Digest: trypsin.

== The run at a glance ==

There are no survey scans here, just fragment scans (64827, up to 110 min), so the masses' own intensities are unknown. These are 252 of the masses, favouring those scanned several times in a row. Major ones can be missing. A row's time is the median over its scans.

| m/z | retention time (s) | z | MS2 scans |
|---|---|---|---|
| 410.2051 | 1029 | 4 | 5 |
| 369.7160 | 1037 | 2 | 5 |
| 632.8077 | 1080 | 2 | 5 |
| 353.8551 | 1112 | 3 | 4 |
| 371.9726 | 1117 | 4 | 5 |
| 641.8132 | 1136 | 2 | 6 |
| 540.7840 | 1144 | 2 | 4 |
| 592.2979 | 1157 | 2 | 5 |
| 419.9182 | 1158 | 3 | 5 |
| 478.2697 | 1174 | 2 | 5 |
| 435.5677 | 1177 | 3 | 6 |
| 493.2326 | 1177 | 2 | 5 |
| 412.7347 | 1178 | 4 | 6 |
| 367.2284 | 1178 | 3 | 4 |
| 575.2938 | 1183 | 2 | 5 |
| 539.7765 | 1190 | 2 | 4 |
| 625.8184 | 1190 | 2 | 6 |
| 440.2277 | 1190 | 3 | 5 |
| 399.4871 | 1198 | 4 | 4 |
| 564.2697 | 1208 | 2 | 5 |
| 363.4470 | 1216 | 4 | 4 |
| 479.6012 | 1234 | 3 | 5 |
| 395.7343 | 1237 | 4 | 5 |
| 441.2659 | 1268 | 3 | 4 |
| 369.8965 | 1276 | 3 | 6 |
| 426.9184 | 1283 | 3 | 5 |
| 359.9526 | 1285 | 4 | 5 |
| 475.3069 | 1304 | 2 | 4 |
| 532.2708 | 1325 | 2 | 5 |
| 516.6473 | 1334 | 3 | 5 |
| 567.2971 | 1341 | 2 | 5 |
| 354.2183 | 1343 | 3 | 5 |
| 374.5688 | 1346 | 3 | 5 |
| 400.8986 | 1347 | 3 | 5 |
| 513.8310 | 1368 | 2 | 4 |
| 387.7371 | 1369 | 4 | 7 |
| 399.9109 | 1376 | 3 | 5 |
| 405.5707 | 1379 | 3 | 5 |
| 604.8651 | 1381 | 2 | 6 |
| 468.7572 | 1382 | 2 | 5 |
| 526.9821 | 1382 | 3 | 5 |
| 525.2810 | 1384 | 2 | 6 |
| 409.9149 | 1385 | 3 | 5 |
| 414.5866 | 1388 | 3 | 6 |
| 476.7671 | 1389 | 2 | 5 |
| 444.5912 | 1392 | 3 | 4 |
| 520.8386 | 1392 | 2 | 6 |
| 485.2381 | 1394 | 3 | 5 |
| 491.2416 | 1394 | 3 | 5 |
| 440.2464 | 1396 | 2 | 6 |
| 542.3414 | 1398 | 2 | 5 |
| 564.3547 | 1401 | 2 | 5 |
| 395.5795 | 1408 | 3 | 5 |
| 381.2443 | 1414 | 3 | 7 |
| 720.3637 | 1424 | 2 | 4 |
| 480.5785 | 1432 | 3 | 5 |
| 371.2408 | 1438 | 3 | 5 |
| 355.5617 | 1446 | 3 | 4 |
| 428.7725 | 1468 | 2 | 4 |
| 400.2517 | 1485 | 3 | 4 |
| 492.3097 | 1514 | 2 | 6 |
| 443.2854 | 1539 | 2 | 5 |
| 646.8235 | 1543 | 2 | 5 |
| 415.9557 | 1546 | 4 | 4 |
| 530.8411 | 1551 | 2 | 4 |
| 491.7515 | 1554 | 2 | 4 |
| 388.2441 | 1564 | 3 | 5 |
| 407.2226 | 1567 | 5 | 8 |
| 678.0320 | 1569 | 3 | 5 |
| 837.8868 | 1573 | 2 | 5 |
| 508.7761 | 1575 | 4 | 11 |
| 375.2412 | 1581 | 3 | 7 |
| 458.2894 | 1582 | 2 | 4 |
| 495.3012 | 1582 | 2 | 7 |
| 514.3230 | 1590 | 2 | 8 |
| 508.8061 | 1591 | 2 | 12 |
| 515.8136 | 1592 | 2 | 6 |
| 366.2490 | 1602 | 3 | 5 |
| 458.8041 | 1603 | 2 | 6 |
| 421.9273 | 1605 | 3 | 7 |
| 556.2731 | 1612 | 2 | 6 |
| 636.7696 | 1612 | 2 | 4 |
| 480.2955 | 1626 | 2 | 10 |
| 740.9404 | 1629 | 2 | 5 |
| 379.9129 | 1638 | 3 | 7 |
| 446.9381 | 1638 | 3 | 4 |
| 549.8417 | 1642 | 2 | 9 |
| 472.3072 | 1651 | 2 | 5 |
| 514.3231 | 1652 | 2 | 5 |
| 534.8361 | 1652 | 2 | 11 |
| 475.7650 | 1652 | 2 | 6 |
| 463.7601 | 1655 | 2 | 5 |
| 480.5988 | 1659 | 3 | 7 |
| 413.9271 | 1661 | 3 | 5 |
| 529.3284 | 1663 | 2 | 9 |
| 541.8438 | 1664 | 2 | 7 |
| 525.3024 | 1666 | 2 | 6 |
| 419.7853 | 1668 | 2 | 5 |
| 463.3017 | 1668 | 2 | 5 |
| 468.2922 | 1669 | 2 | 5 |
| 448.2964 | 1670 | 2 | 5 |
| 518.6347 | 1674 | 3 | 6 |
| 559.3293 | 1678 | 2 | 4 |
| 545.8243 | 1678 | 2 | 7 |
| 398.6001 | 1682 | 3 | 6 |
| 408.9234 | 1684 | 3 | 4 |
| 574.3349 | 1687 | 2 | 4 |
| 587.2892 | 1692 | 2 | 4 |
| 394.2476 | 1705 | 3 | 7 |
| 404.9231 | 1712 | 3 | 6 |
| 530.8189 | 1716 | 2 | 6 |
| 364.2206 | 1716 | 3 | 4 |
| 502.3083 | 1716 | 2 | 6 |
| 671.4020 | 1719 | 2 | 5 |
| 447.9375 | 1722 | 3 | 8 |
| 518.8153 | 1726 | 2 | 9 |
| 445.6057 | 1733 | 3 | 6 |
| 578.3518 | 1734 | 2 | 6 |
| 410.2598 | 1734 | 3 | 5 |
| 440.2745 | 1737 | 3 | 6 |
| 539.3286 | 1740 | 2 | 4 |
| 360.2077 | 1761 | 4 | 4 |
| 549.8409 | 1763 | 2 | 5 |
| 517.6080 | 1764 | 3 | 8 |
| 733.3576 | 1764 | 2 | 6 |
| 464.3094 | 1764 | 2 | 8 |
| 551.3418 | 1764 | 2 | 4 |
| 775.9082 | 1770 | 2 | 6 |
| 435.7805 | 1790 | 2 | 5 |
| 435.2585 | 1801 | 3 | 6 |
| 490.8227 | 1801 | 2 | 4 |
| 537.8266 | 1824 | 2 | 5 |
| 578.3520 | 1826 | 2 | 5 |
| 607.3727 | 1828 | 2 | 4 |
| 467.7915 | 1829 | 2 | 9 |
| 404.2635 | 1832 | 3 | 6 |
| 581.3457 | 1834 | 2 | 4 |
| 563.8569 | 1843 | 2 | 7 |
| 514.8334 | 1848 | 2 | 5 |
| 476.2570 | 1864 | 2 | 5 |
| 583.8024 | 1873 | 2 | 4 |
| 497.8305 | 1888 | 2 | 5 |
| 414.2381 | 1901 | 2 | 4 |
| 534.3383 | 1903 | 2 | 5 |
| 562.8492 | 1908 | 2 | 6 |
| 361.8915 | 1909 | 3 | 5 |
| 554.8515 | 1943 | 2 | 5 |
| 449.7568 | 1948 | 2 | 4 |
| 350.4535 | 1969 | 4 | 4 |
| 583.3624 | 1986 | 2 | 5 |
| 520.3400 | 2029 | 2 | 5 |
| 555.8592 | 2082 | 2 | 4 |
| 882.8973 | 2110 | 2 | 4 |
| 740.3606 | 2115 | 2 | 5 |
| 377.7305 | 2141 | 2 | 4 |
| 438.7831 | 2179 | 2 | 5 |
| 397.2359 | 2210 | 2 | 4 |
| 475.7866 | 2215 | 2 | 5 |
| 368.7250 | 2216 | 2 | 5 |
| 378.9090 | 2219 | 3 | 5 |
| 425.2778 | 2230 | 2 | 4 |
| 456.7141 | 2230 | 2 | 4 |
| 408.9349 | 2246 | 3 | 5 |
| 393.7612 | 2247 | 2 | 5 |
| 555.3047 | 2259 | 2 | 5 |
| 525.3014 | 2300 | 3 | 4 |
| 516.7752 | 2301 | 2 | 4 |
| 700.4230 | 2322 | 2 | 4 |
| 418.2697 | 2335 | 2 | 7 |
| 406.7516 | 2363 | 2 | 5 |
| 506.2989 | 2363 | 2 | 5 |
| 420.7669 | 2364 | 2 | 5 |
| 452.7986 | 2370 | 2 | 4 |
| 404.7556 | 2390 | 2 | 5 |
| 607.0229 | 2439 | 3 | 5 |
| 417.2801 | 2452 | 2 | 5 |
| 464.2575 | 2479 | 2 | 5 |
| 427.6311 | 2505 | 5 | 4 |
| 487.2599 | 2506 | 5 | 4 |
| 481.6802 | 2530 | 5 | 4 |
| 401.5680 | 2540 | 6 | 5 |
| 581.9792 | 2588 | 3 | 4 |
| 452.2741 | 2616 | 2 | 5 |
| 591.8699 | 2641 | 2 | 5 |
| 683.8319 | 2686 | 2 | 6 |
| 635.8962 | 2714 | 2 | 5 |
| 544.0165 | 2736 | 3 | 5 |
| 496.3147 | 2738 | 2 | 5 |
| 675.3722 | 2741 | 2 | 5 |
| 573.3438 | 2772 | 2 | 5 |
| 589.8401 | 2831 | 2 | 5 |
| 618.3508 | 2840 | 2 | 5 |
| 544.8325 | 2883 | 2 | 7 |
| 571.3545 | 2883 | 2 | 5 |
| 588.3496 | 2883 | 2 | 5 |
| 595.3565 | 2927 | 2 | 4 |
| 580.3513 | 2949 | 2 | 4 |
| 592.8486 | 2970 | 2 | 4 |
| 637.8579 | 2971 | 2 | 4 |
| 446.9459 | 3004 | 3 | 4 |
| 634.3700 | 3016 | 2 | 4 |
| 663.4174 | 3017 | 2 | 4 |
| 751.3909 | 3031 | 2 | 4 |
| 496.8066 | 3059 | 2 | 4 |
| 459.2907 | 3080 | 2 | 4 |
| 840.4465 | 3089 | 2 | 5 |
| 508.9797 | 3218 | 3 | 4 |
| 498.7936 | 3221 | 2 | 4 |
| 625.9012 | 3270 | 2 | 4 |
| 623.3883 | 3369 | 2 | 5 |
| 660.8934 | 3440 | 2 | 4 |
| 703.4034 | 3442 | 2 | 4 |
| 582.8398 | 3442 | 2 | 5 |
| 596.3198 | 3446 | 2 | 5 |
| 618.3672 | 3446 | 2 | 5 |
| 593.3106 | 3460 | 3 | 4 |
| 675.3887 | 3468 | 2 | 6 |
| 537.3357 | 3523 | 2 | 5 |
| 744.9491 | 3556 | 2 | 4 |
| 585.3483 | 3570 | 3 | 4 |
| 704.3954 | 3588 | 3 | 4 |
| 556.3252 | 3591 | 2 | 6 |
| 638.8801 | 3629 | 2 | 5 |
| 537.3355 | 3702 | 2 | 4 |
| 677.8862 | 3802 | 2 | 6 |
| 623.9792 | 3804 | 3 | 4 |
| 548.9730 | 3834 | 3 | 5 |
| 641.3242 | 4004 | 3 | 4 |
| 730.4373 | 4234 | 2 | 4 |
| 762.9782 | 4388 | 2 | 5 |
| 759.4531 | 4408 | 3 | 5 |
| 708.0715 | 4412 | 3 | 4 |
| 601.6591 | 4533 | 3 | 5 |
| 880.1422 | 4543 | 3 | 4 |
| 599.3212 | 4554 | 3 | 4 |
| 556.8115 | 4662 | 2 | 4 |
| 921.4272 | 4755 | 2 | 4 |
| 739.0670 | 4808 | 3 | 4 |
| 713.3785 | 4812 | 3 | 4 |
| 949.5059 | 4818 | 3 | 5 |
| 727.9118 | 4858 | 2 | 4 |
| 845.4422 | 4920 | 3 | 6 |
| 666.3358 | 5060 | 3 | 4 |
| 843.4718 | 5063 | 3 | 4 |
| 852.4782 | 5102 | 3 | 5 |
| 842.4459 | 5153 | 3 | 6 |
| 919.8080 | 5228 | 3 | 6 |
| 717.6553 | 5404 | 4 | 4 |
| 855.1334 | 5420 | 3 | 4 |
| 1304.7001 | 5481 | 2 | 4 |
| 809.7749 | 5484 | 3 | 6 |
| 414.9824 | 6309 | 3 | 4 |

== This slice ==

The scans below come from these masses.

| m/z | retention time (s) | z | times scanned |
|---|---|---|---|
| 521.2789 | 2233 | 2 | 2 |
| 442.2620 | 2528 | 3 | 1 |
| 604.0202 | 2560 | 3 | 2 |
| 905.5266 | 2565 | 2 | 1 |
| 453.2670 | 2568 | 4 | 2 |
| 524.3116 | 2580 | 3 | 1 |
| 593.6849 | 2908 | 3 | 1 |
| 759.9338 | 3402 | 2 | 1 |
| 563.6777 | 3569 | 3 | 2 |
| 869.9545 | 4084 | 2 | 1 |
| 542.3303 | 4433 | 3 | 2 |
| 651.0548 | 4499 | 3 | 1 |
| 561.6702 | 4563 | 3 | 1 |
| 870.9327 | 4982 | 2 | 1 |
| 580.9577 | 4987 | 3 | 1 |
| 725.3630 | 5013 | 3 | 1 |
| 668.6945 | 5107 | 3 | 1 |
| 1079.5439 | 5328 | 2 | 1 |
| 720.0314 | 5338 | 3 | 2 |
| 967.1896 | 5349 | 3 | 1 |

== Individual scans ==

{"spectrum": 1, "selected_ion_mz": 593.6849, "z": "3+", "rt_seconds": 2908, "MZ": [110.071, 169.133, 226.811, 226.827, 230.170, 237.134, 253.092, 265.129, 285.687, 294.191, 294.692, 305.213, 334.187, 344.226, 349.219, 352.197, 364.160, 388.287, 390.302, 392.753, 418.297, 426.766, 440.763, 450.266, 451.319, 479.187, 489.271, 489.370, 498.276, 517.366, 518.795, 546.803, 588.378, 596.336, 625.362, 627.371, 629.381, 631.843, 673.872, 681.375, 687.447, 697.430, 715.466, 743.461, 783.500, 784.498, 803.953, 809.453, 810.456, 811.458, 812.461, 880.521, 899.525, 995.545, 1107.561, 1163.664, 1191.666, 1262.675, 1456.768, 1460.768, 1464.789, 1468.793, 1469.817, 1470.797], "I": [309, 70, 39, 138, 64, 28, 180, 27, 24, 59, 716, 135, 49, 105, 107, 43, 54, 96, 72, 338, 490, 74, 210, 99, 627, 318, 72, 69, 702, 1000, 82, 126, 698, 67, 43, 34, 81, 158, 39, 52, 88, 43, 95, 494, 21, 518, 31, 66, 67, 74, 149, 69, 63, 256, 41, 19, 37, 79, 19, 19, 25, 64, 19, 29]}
Identified fragments:
mz,ion
451.319,y1 +K(+304.21)
588.378,y2 +H
294.692,y2 2+
687.447,y3 +V
344.226,y3 2+
784.498,y4 +P
392.753,y4 2+
899.525,y5 +D
450.266,y5 2+
518.795,y6 2+ +H
1262.675,y8 +PE
631.843,y8 2+
681.375,y9 2+ +V
418.297,b1 +(+304.21)-L
517.366,b2 +V
743.461,b4 +PE
880.521,b5 +H
440.763,b5 2+
995.545,b6 +D
498.276,b6 2+
546.803,b7 2+ +P
1191.666,b8 +V
596.336,b8 2+
489.271,b6-H2O 2+
390.302,a1
489.370,a2
715.466,a4
1163.664,a8
237.134,int. VH
253.092,int. HD
334.187,int. PVH
364.160,int. PEH
479.187,int. PEHD
110.071,imm(H)
305.213,cleaved tag
Candidate sequences:
#1 (+304.21)-LVPEHDPVHK(+304.21) (99%)

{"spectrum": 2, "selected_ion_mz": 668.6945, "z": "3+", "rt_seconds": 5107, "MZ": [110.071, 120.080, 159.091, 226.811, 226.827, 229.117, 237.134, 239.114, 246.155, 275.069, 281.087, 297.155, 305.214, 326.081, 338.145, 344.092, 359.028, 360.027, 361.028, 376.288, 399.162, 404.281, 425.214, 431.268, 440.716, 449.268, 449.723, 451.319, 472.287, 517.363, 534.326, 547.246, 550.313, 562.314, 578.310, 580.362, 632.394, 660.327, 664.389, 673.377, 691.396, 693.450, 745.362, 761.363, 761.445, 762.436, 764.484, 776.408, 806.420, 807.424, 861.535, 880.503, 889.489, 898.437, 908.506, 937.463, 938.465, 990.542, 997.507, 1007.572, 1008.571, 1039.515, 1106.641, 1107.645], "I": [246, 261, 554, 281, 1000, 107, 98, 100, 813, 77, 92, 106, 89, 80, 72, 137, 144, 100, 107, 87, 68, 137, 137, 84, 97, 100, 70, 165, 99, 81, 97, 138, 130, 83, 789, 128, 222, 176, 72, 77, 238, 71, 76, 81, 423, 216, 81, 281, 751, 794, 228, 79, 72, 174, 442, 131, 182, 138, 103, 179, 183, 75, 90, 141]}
Identified fragments:
mz,ion
246.155,y2 +AR
547.246,y5 +GEN(+0.98)
660.327,y6 +L
898.437,y8 +HT
449.723,y8 2+
997.507,y9 +V
404.281,b1 +(+304.21)-V
517.363,b2 +L
632.394,b3 +D
761.445,b4 +E
908.506,b5 +F
1007.572,b6 +V
1106.641,b7 +V
440.716,y8-H2O 2+
376.288,a1
880.503,a5
110.071,imm(H)
120.080,imm(F)
305.214,cleaved tag
1008.571,b6 13C
Candidate sequences:
#1 (+304.21)-VLDEFVVHTLGEN(+0.98)AR (98%)

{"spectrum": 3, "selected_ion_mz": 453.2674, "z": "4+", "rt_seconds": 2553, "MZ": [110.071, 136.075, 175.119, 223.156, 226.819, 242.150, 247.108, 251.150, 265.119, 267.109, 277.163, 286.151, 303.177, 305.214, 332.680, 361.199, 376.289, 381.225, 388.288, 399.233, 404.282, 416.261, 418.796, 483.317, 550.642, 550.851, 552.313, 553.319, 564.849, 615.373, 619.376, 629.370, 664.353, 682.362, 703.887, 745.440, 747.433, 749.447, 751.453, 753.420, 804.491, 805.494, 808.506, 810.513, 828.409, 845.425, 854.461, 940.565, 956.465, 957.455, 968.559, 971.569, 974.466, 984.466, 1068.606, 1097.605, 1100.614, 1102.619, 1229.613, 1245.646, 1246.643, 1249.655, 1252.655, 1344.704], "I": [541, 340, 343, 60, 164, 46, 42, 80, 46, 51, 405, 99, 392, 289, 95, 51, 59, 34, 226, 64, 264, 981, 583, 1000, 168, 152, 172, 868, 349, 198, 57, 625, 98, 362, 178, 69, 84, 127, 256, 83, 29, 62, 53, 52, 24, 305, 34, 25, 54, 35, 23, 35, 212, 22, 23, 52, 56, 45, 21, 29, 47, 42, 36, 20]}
Identified fragments:
mz,ion
175.119,y1 +R
303.177,y2 +Q
416.261,y3 +L
553.319,y4 +H
277.163,y4 2+
682.362,y5 +E
845.425,y6 +Y
974.466,y7 +E
703.887,y8 2+ +K(+304.21)
404.282,b1 +(+304.21)-V
418.796,b2 2+ +K(+304.21)
483.317,b3 2+ +E
564.849,b4 2+ +Y
629.370,b5 2+ +E
286.151,y2-NH3
399.233,y3-NH3
664.353,y5-H2O
332.680,y5-H2O 2+
956.465,y7-H2O
745.440,b7-H2O 2+
376.289,a1
223.156,int. HL-CO
242.150,int. LQ
251.150,int. HL
267.109,int. EH
854.461,int. K(+304.21)EYE
110.071,imm(H)
136.075,imm(Y)
305.214,cleaved tag
Candidate sequences:
#1 (+304.21)-VK(+304.21)EYEHLQR (99%)

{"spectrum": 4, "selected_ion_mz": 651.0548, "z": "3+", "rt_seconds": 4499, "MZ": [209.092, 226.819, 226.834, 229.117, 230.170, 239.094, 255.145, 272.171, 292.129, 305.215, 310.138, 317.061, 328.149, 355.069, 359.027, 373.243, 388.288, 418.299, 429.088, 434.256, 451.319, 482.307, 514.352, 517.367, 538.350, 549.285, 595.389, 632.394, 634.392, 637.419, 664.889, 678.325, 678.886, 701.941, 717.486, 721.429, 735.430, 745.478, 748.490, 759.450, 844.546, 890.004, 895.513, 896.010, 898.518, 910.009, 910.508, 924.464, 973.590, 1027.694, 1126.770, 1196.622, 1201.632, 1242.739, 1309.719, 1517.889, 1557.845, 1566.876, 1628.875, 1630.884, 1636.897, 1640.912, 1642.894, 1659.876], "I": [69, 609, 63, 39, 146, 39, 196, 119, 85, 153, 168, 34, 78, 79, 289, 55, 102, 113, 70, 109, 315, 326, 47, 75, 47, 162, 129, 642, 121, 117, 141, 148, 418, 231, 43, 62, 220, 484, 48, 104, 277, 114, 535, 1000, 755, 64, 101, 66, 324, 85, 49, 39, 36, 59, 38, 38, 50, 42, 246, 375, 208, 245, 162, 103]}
Identified fragments:
mz,ion
272.171,y2 +PR
482.307,y4 +PL
595.389,y5 +I
1027.694,y6 +K(+304.21)
514.352,y6 2+
1126.770,y7 +V
637.419,y8 2+ +F
701.941,y9 2+ +E
1517.889,y10 +D
759.450,y10 2+
434.256,b1 +(+304.21)-E
549.285,b2 +D
678.325,b3 +E
924.464,b5 +FV
678.886,b6 2+ +K(+304.21)
735.430,b7 2+ +I
255.145,y2-NH3
305.215,cleaved tag
Candidate sequences:
#1 (+304.21)-EDEFVK(+304.21)IPLPR (99%)

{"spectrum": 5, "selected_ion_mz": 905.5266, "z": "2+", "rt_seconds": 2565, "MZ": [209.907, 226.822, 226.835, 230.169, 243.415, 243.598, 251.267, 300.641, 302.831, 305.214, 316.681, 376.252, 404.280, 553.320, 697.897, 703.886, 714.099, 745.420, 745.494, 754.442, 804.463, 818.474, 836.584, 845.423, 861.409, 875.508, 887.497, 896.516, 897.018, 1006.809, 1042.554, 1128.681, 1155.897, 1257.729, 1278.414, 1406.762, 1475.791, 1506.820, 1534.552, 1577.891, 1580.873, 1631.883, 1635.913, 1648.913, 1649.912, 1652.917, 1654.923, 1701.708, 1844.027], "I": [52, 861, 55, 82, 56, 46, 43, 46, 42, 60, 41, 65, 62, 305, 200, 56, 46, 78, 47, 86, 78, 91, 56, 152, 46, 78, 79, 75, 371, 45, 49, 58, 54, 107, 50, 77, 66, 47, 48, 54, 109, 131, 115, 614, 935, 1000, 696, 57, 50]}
Same neutral mass as scan 3, at another charge and at about the same time. Shared peaks include that scan's b1, y4, y6 and y8 2+.
Identified fragments:
mz,ion
553.320,y4
845.423,y6 +YE
1406.762,y8 +K(+304.21)E
703.886,y8 2+
404.280,b1 +(+304.21)-V
836.584,b2 +K(+304.21)
1128.681,b4 +EY
1257.729,b5 +E
697.897,b6 2+ +H
754.442,b7 2+ +L
1635.913,b8 +Q
818.474,b8 2+
896.516,precursor-H2O 2+
897.018,precursor-NH3 2+
305.214,cleaved tag
Candidate sequences:
#1 (+304.21)-VK(+304.21)EYEHLQR (99%)

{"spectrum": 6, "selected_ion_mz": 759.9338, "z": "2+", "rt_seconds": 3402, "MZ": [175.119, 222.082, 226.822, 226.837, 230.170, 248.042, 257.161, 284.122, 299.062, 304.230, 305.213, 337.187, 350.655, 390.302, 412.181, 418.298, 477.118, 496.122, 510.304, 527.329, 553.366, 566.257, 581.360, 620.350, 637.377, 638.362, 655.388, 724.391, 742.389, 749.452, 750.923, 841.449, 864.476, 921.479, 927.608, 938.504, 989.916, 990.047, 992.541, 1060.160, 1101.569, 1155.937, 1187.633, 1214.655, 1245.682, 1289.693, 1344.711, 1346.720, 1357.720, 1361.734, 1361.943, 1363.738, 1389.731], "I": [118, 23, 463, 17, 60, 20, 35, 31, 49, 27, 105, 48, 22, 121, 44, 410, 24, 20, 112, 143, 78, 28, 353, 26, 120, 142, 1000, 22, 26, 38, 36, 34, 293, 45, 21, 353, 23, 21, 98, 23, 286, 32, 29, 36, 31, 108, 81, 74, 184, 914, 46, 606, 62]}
Identified fragments:
mz,ion
175.119,y1 +R
527.329,y5
655.388,y6 +Q
841.449,y8 +AD
938.504,y9 +P
1101.569,y10 +Y
418.298,b1 +(+304.21)-L
581.360,b2 +Y
749.452,b4 +PA
864.476,b5 +D
992.541,b6 +Q
1245.682,b9 +PGV
257.161,y2-NH3
510.304,y5-NH3
638.362,y6-NH3
921.479,y9-NH3
390.302,a1
553.366,a2
750.923,precursor-H2O 2+
284.122,int. PAD
412.181,int. PADQ
566.257,int. PADQPG
305.213,cleaved tag
Candidate sequences:
#1 (+304.21)-LYPADQPGVVR (99%)

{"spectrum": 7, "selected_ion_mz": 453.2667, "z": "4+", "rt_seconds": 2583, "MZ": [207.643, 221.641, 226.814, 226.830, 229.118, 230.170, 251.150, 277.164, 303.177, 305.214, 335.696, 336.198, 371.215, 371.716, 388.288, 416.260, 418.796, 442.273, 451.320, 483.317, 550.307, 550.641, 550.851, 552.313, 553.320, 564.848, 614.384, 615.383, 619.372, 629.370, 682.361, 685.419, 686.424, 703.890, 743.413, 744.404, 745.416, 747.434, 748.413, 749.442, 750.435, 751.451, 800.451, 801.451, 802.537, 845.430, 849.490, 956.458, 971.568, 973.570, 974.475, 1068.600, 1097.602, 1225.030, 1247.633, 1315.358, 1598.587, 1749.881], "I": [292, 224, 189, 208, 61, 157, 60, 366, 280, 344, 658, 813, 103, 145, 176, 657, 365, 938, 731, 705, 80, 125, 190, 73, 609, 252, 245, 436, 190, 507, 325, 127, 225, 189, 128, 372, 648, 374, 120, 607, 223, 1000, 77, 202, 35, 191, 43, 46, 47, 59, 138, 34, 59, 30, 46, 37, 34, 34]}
Same neutral mass as scan 5, in a different charge state and at about the same time. Recurring here: scan 5's y4, y6 and y8 2+.
Identified fragments:
mz,ion
303.177,y2 +QR
416.260,y3 +L
553.320,y4 +H
277.164,y4 2+
682.361,y5 +E
845.430,y6 +Y
974.475,y7 +E
703.890,y8 2+ +K(+304.21)
418.796,b2 2+ +(+304.21)-VK(+304.21)
483.317,b3 2+ +E
564.848,b4 2+ +Y
629.370,b5 2+ +E
956.458,y7-H2O
305.214,cleaved tag
Candidate sequences:
#1 (+304.21)-VK(+304.21)EYEHLQR (99%)

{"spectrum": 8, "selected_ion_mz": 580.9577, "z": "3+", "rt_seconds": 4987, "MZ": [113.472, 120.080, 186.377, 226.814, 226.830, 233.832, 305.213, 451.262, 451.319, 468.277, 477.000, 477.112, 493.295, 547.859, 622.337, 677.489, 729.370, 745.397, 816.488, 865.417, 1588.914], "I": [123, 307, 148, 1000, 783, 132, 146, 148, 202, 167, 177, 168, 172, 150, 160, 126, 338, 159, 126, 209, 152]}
Identified fragments:
mz,ion
451.262,y3 +YLR
729.370,y5 +FM
493.295,b2 +(+304.21)-ST
622.337,b3 +E
865.417,b5 +DQ
120.080,imm(F)
305.213,cleaved tag
Candidate sequences:
#1 (+304.21)-STEDQFFMYLR (99%)

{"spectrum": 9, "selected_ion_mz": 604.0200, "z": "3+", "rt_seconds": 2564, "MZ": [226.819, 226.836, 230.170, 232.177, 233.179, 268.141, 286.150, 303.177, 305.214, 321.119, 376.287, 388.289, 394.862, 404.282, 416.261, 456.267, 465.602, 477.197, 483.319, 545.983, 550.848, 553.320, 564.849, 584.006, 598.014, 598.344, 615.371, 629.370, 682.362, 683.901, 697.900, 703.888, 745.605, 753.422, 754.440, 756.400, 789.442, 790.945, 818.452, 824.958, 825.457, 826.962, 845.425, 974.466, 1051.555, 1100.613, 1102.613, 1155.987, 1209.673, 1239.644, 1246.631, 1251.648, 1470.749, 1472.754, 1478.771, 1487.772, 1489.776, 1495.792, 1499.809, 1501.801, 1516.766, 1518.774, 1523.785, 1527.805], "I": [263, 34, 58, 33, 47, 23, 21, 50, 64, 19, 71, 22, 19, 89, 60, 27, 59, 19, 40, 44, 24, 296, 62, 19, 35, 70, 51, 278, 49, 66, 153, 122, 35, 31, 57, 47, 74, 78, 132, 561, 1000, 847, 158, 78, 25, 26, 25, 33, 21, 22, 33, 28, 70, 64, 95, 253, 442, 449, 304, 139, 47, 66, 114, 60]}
The same neutral mass as scan 7, at another charge and at about the same time. Shared peaks include that scan's b5 2+, y2, y3, y4, y5, y6, y7 and y8 2+.
Identified fragments:
mz,ion
303.177,y2 +QR
416.261,y3 +L
553.320,y4 +H
682.362,y5 +E
845.425,y6 +Y
974.466,y7 +E
703.888,y8 2+ +K(+304.21)
404.282,b1 +(+304.21)-V
483.319,b3 2+ +K(+304.21)E
564.849,b4 2+ +Y
629.370,b5 2+ +E
697.900,b6 2+ +H
754.440,b7 2+ +L
286.150,y2-NH3
376.287,a1
598.014,precursor-H2O 3+
598.344,precursor-NH3 3+
305.214,cleaved tag
Candidate sequences:
#1 (+304.21)-VK(+304.21)EYEHLQR (99%)

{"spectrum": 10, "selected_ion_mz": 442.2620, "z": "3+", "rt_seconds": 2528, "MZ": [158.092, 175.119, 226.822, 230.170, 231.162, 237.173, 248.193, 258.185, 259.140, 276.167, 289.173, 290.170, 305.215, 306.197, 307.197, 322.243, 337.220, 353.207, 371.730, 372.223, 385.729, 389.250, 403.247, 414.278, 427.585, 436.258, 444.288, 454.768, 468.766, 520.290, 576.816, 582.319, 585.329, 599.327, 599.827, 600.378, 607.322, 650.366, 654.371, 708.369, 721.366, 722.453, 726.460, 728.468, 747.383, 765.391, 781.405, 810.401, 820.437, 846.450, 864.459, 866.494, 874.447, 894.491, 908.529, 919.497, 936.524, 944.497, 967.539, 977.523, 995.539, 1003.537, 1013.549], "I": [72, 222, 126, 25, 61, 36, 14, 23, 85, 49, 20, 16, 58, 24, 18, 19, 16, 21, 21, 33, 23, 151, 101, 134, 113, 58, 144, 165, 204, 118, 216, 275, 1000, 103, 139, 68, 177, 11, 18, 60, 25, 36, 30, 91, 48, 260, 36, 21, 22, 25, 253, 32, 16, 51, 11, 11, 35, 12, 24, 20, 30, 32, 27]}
Identified fragments:
mz,ion
175.119,y1 +R
276.167,y2 +T
389.250,y3 +L
520.290,y4 +M
607.322,y5 +S
708.369,y6 +T
765.391,y7 +G
864.459,y8 +V
231.162,b1 2+ +(+304.21)-R
403.247,b5 2+
936.524,b6 +M
468.766,b6 2+
158.092,y1-NH3
259.140,y2-NH3
372.223,y3-NH3
747.383,y7-H2O
846.450,y8-H2O
600.378,b3-NH3
919.497,b6-NH3
908.529,a6
436.258,precursor-H2O 3+
305.215,cleaved tag
Candidate sequences:
#1 (+304.21)-RVGTSMLTR (99%)

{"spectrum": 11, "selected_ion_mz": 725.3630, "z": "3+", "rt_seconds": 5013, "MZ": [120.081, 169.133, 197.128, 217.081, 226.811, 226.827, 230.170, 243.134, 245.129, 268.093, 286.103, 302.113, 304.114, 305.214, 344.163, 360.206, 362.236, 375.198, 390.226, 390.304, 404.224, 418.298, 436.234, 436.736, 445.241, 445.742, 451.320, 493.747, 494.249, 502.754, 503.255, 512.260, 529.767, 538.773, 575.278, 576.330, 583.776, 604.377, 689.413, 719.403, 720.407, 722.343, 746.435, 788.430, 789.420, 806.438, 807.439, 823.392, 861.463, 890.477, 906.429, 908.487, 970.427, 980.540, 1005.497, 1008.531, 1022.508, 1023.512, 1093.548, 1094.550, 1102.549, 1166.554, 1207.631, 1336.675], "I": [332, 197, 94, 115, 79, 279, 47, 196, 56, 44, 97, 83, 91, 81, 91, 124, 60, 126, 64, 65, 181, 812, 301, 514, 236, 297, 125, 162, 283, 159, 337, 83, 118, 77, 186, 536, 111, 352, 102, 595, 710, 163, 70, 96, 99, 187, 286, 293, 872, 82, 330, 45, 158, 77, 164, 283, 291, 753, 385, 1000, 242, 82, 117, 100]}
Identified fragments:
mz,ion
375.198,y3 +AER
575.278,y5 +AE
722.343,y6 +F
823.392,y7 +T
970.427,y8 +M(+15.99)
1166.554,y10 +PV
583.776,y10 2+
362.236,b1 +(+304.21)-G
576.330,b3 +VD
689.413,b4 +L
746.435,b5 +G
861.463,b6 +D
1008.531,b7 +F
906.429,y8-CH4SO
1005.497,y9-CH4SO
1102.549,y10-CH4SO
980.540,a7
344.163,int. PVM(+15.99)
120.081,imm(F)
305.214,cleaved tag
Candidate sequences:
#1 (+304.21)-GVDLGDFPVM(+15.99)TFAEAER (99%)

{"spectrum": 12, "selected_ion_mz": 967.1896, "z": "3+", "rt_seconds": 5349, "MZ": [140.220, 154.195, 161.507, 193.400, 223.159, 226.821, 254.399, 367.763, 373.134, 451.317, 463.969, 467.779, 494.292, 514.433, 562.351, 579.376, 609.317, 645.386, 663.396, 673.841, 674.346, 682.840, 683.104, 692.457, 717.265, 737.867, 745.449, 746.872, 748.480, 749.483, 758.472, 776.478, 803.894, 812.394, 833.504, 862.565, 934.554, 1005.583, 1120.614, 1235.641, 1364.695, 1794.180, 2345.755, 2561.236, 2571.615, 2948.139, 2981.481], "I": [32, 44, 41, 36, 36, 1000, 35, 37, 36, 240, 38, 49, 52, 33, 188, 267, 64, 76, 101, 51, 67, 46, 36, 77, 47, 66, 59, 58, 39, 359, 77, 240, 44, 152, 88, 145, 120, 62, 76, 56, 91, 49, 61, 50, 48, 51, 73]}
Identified fragments:
mz,ion
451.317,y1 +K(+304.21)
579.376,y2 +Q
692.457,y3 +L
749.483,y4 +G
862.565,y5 +L
562.351,b3 +(+304.21)-GTV
663.396,b4 +T
776.478,b5 +L
833.504,b6 +G
934.554,b7 +T
1005.583,b8 +A
1120.614,b9 +D
1235.641,b10 +D
1364.695,b11 +E
645.386,b4-H2O
758.472,b5-H2O
373.134,int. DEQ
Candidate sequences:
#1 (+304.21)-GTVTLGTADDEQMVDSLLGLQK(+304.21) (99%)

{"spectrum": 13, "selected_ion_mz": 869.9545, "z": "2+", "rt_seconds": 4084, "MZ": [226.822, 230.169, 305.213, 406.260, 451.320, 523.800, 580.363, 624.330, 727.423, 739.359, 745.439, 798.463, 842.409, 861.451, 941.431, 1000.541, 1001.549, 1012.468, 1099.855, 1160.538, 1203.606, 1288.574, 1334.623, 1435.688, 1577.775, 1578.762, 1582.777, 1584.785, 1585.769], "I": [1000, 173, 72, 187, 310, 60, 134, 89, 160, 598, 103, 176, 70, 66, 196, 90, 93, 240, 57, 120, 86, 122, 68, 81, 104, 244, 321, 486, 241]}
Identified fragments:
mz,ion
451.320,y1 +K(+304.21)
580.363,y2 +E
727.423,y3 +F
798.463,y4 +A
1000.541,y6 +MA
406.260,b1 +(+304.21)-T
624.330,b3 +MS
739.359,b4 +D
941.431,b6 +MA
1012.468,b7 +A
1288.574,b9 +FE
305.213,cleaved tag
1001.549,y6 13C
Candidate sequences:
#1 (+304.21)-TMSDMAAFEK(+304.21) (99%)

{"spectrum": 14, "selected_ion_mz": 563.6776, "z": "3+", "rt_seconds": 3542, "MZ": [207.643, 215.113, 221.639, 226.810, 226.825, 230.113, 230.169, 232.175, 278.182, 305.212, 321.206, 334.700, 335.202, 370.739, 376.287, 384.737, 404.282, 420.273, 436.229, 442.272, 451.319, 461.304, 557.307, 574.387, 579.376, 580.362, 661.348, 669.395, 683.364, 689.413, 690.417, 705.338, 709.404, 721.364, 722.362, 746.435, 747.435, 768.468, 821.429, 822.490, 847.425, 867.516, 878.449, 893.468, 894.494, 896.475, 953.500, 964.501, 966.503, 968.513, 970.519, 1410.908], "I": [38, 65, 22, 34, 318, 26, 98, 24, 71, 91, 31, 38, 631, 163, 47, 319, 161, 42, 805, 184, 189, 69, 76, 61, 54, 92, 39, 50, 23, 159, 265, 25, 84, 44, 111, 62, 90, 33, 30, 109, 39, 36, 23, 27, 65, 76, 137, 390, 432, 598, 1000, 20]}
Identified fragments:
mz,ion
451.319,y1 +K(+304.21)
580.362,y2 +E
709.404,y3 +E
822.490,y4 +L
442.272,b1 +(+304.21)-H
221.639,b1 2+
278.182,b2 2+ +I
669.395,b3 +N
335.202,b3 2+
768.468,b4 +V
384.737,b4 2+
305.212,cleaved tag
Candidate sequences:
#1 (+304.21)-HINVVLEEK(+304.21) (99%)

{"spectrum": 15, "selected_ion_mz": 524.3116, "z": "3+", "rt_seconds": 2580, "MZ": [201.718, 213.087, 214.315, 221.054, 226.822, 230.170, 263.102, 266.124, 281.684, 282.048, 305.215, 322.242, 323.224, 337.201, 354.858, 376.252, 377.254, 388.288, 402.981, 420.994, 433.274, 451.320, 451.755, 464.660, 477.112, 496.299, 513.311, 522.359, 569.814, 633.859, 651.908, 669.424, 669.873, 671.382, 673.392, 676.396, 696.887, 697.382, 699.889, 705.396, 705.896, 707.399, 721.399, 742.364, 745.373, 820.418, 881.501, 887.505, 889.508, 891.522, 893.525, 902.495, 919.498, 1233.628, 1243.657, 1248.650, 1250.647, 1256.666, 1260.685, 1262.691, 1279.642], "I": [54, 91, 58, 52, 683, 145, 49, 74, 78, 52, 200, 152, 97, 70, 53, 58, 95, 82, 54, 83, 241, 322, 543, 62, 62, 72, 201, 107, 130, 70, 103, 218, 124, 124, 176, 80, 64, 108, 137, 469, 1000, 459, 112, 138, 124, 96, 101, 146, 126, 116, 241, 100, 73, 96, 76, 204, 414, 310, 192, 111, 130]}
Identified fragments:
mz,ion
451.320,y1 +K(+304.21)
522.359,y2 +A
669.424,y3 +F
881.501,y5 +PD
281.684,b2 2+ +(+304.21)-TR
902.495,b5 +QPD
451.755,b5 2+
673.392,b3-NH3
337.201,b3-NH3 2+
305.215,cleaved tag
Candidate sequences:
#1 (+304.21)-TRQPDFAK(+304.21) (75%)
#2 another sequence or form (25%)

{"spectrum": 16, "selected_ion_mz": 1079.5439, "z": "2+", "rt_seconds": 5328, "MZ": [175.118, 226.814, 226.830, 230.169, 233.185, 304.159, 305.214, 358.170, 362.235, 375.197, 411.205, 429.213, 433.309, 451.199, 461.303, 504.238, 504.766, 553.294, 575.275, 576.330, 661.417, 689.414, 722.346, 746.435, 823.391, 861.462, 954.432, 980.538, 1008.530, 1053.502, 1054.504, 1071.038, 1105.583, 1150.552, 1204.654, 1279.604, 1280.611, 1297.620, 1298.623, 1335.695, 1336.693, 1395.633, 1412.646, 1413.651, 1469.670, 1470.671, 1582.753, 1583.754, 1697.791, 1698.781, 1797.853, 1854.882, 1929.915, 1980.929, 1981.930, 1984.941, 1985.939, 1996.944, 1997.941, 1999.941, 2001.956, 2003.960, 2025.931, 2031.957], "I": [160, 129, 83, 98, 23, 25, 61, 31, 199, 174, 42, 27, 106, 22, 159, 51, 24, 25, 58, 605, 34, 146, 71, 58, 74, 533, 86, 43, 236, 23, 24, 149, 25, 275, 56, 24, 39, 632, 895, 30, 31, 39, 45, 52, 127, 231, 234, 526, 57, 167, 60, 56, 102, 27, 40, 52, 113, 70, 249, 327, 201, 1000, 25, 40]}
Compared with scan 11, the neutral mass is about 15.99 Da lighter. Recurring here: scan 11's b4, b5, b6, b7, y3, y5, y6 and y7. Moved by the same mass: that scan's y8 to 954.432, y10 to 1150.552.
Identified fragments:
mz,ion
175.118,y1 +R
304.159,y2 +E
375.197,y3 +A
504.238,y4 +E
575.275,y5 +A
722.346,y6 +F
823.391,y7 +T
954.432,y8 +M
1053.502,y9 +V
1150.552,y10 +P
1297.620,y11 +F
1412.646,y12 +D
1469.670,y13 +G
1582.753,y14 +L
1697.791,y15 +D
362.235,b1 +(+304.21)-G
461.303,b2 +V
576.330,b3 +D
689.414,b4 +L
746.435,b5 +G
861.462,b6 +D
1008.530,b7 +F
1105.583,b8 +P
1204.654,b9 +V
1335.695,b10 +M
358.170,y3-NH3
1279.604,y11-H2O
1395.633,y12-NH3
433.309,a2
661.417,a4
980.538,a7
1071.038,precursor-NH3 2+
429.213,int. PVMT
451.199,int. MTFA
305.214,cleaved tag
1054.504,y9 13C
1298.623,y11 13C
1336.693,b10 13C
1413.651,y12 13C
Candidate sequences:
#1 (+304.21)-GVDLGDFPVMTFAEAER (99%)

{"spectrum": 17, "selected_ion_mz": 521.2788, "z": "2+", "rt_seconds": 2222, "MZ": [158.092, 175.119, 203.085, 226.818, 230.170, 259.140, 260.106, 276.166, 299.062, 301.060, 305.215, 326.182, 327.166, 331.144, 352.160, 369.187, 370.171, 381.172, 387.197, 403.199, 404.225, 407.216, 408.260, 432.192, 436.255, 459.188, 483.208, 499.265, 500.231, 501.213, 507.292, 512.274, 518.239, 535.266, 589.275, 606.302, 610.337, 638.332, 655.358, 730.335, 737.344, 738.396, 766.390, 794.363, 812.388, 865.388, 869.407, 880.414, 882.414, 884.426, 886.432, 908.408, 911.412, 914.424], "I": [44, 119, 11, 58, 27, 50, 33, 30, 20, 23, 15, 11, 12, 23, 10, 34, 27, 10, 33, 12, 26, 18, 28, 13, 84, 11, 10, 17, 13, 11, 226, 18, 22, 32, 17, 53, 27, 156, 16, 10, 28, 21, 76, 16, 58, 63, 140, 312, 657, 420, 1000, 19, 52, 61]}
Identified fragments:
mz,ion
175.119,y1 +R
404.225,y4 +ASA
535.266,y5 +M
606.302,y6 +A
436.255,b1 +(+304.21)-M
507.292,b2 +A
638.332,b3 +M
158.092,y1-NH3
387.197,y4-NH3
518.239,y5-NH3
589.275,y6-NH3
408.260,a1
610.337,a3
512.274,precursor-H2O 2+
305.215,cleaved tag
Candidate sequences:
#1 (+304.21)-MAMASAR (50%)
#2 (+304.21)-MMAASAR (10%)
#3 another sequence or form (40%)

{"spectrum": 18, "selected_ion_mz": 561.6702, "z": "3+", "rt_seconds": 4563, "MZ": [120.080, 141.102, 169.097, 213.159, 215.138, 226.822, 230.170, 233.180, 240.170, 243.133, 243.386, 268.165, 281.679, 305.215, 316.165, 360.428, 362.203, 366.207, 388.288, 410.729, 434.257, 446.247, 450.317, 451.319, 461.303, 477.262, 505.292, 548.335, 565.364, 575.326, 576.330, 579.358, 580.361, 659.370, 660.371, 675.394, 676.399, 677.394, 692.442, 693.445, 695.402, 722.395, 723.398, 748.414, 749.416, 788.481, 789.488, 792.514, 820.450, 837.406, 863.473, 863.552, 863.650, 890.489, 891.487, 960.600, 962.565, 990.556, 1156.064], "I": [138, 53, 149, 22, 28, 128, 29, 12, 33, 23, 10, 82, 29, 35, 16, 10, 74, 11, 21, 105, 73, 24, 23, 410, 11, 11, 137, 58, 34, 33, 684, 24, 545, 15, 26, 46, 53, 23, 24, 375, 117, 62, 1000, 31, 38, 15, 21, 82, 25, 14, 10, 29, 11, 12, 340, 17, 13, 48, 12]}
Identified fragments:
mz,ion
451.319,y1 +K(+304.21)
580.361,y2 +E
693.445,y3 +L
792.514,y4 +V
863.552,y5 +A
960.600,y6 +P
434.257,b1 +(+304.21)-E
505.292,b2 +A
576.330,b3 +A
723.398,b4 +F
820.450,b5 +P
891.487,b6 +A
990.556,b7 +V
281.679,y2-H2O 2+
548.335,a3
695.402,a4
962.565,a7
141.102,int. PA-CO
169.097,int. PA
213.159,int. VL
215.138,int. LE-CO
243.133,int. LE
268.165,int. PAV
316.165,int. AFP
120.080,imm(F)
305.215,cleaved tag
Candidate sequences:
#1 (+304.21)-EAAFPAVLEK(+304.21) (99%)

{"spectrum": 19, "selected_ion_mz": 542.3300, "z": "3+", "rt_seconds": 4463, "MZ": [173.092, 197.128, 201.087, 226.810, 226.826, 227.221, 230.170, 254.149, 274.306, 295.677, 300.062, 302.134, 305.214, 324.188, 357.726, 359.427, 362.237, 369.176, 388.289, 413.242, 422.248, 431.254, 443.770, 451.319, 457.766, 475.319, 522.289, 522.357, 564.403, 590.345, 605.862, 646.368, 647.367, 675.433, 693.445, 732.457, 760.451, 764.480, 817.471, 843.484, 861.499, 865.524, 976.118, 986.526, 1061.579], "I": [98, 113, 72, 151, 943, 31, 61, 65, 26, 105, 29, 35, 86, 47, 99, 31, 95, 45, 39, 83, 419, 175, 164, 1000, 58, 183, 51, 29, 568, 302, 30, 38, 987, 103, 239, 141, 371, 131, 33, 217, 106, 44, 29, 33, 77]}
Identified fragments:
mz,ion
451.319,y1 +K(+304.21)
564.403,y2 +L
693.445,y3 +Q(+0.98)
764.480,y4 +A
865.524,y5 +T
362.237,b1 +(+304.21)-G
475.319,b2 +I
590.345,b3 +D
647.367,b4 +G
760.451,b5 +L
861.499,b6 +T
1061.579,b8 +AQ(+0.98)
675.433,y3-H2O
843.484,b6-H2O
732.457,a5
173.092,int. TA
201.087,int. AQ(+0.98)
302.134,int. TAQ(+0.98)
305.214,cleaved tag
Candidate sequences:
#1 (+304.21)-GIDGLTAQ(+0.98)LK(+304.21) (99%)

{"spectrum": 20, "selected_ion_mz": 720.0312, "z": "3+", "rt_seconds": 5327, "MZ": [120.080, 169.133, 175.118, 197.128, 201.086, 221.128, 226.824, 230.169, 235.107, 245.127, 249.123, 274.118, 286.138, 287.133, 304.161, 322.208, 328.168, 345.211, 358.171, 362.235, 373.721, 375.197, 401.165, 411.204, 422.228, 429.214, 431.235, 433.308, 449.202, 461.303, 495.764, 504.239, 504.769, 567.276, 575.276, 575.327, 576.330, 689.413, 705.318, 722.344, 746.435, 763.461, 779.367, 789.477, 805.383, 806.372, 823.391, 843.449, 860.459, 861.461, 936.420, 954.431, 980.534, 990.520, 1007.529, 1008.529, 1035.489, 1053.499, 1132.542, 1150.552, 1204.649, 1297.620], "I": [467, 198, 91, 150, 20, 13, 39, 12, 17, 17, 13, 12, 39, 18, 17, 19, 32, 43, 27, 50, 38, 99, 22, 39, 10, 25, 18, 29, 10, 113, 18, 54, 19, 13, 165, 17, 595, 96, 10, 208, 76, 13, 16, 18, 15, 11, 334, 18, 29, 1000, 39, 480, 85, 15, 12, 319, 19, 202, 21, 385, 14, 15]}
The same neutral mass as scan 16, at another charge and at about the same time. The peaks in common include scan 16's y4, y5, y6, y7, y8, y9, y10 and y11.
Identified fragments:
mz,ion
175.118,y1 +R
304.161,y2 +E
375.197,y3 +A
504.239,y4 +E
575.276,y5 +A
722.344,y6 +F
823.391,y7 +T
954.431,y8 +M
1053.499,y9 +V
1150.552,y10 +P
1297.620,y11 +F
362.235,b1 +(+304.21)-G
461.303,b2 +V
576.330,b3 +D
689.413,b4 +L
746.435,b5 +G
861.461,b6 +D
1008.529,b7 +F
1204.649,b9 +PV
287.133,y2-NH3
358.171,y3-NH3
705.318,y6-NH3
805.383,y7-H2O
806.372,y7-NH3
936.420,y8-H2O
1035.489,y9-H2O
1132.542,y10-H2O
843.449,b6-H2O
990.520,b7-H2O
433.308,a2
980.534,a7
169.133,int. PV-CO
197.128,int. PV
201.086,int. AE
221.128,int. TF-CO
245.127,int. FP
249.123,int. TF
286.138,int. DLG
328.168,int. PVM
401.165,int. DLGD
429.214,int. PVMT
449.202,int. TFAE
120.080,imm(F)
Candidate sequences:
#1 (+304.21)-GVDLGDFPVMTFAEAER (99%)

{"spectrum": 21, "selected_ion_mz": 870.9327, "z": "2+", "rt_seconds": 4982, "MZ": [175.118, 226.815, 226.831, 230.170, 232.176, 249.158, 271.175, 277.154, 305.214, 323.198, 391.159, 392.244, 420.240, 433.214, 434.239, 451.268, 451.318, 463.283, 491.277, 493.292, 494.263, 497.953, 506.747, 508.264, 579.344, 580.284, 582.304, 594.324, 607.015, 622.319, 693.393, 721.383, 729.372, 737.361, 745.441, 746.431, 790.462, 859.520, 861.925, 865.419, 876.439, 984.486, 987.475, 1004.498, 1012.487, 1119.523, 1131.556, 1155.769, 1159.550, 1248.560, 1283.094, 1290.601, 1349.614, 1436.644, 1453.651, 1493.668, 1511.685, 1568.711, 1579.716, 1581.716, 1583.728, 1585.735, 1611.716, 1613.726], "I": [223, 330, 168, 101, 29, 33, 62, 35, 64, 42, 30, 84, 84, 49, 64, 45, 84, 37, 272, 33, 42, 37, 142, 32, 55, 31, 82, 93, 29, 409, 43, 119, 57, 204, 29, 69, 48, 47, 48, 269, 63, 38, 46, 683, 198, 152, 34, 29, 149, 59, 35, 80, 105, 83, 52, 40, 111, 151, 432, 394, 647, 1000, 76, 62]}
The same neutral mass as scan 8, in a different charge state and at about the same time. The peaks in common include scan 8's b2, b5, y3 and y5.
Identified fragments:
mz,ion
175.118,y1 +R
451.268,y3 +YL
582.304,y4 +M
729.372,y5 +F
876.439,y6 +F
1004.498,y7 +Q
1119.523,y8 +D
1248.560,y9 +E
1349.614,y10 +T
392.244,b1 +(+304.21)-S
493.292,b2 +T
737.361,b4 +ED
865.419,b5 +Q
1012.487,b6 +F
1159.550,b7 +F
1290.601,b8 +M
1453.651,b9 +Y
271.175,y2-NH3
434.239,y3-NH3
987.475,y7-NH3
984.486,a6
1131.556,a7
861.925,precursor-H2O 2+
391.159,int. DQF
305.214,cleaved tag
Candidate sequences:
#1 (+304.21)-STEDQFFMYLR (99%)

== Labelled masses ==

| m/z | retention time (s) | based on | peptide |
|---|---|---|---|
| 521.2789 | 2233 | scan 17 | (+304.21)-MAMASAR (uncertain) |
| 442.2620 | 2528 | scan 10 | (+304.21)-RVGTSMLTR |
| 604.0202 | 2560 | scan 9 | (+304.21)-VK(+304.21)EYEHLQR |
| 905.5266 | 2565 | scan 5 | (+304.21)-VK(+304.21)EYEHLQR |
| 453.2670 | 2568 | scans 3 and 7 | (+304.21)-VK(+304.21)EYEHLQR |
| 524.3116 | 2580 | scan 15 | (+304.21)-TRQPDFAK(+304.21) (uncertain) |
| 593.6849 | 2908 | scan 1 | (+304.21)-LVPEHDPVHK(+304.21) |
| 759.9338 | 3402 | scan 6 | (+304.21)-LYPADQPGVVR |
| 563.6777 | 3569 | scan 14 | (+304.21)-HINVVLEEK(+304.21) |
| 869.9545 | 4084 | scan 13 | (+304.21)-TMSDMAAFEK(+304.21) |
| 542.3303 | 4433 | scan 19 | (+304.21)-GIDGLTAQ(+0.98)LK(+304.21) |
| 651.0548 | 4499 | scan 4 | (+304.21)-EDEFVK(+304.21)IPLPR |
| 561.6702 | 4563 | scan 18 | (+304.21)-EAAFPAVLEK(+304.21) |
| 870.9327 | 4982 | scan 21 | (+304.21)-STEDQFFMYLR |
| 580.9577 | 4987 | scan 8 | (+304.21)-STEDQFFMYLR |
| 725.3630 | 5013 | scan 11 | (+304.21)-GVDLGDFPVM(+15.99)TFAEAER |
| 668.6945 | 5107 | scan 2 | (+304.21)-VLDEFVVHTLGEN(+0.98)AR |
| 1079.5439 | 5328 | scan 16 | (+304.21)-GVDLGDFPVMTFAEAER |
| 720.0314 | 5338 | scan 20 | (+304.21)-GVDLGDFPVMTFAEAER |
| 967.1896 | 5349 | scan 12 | (+304.21)-GTVTLGTADDEQMVDSLLGLQK(+304.21) |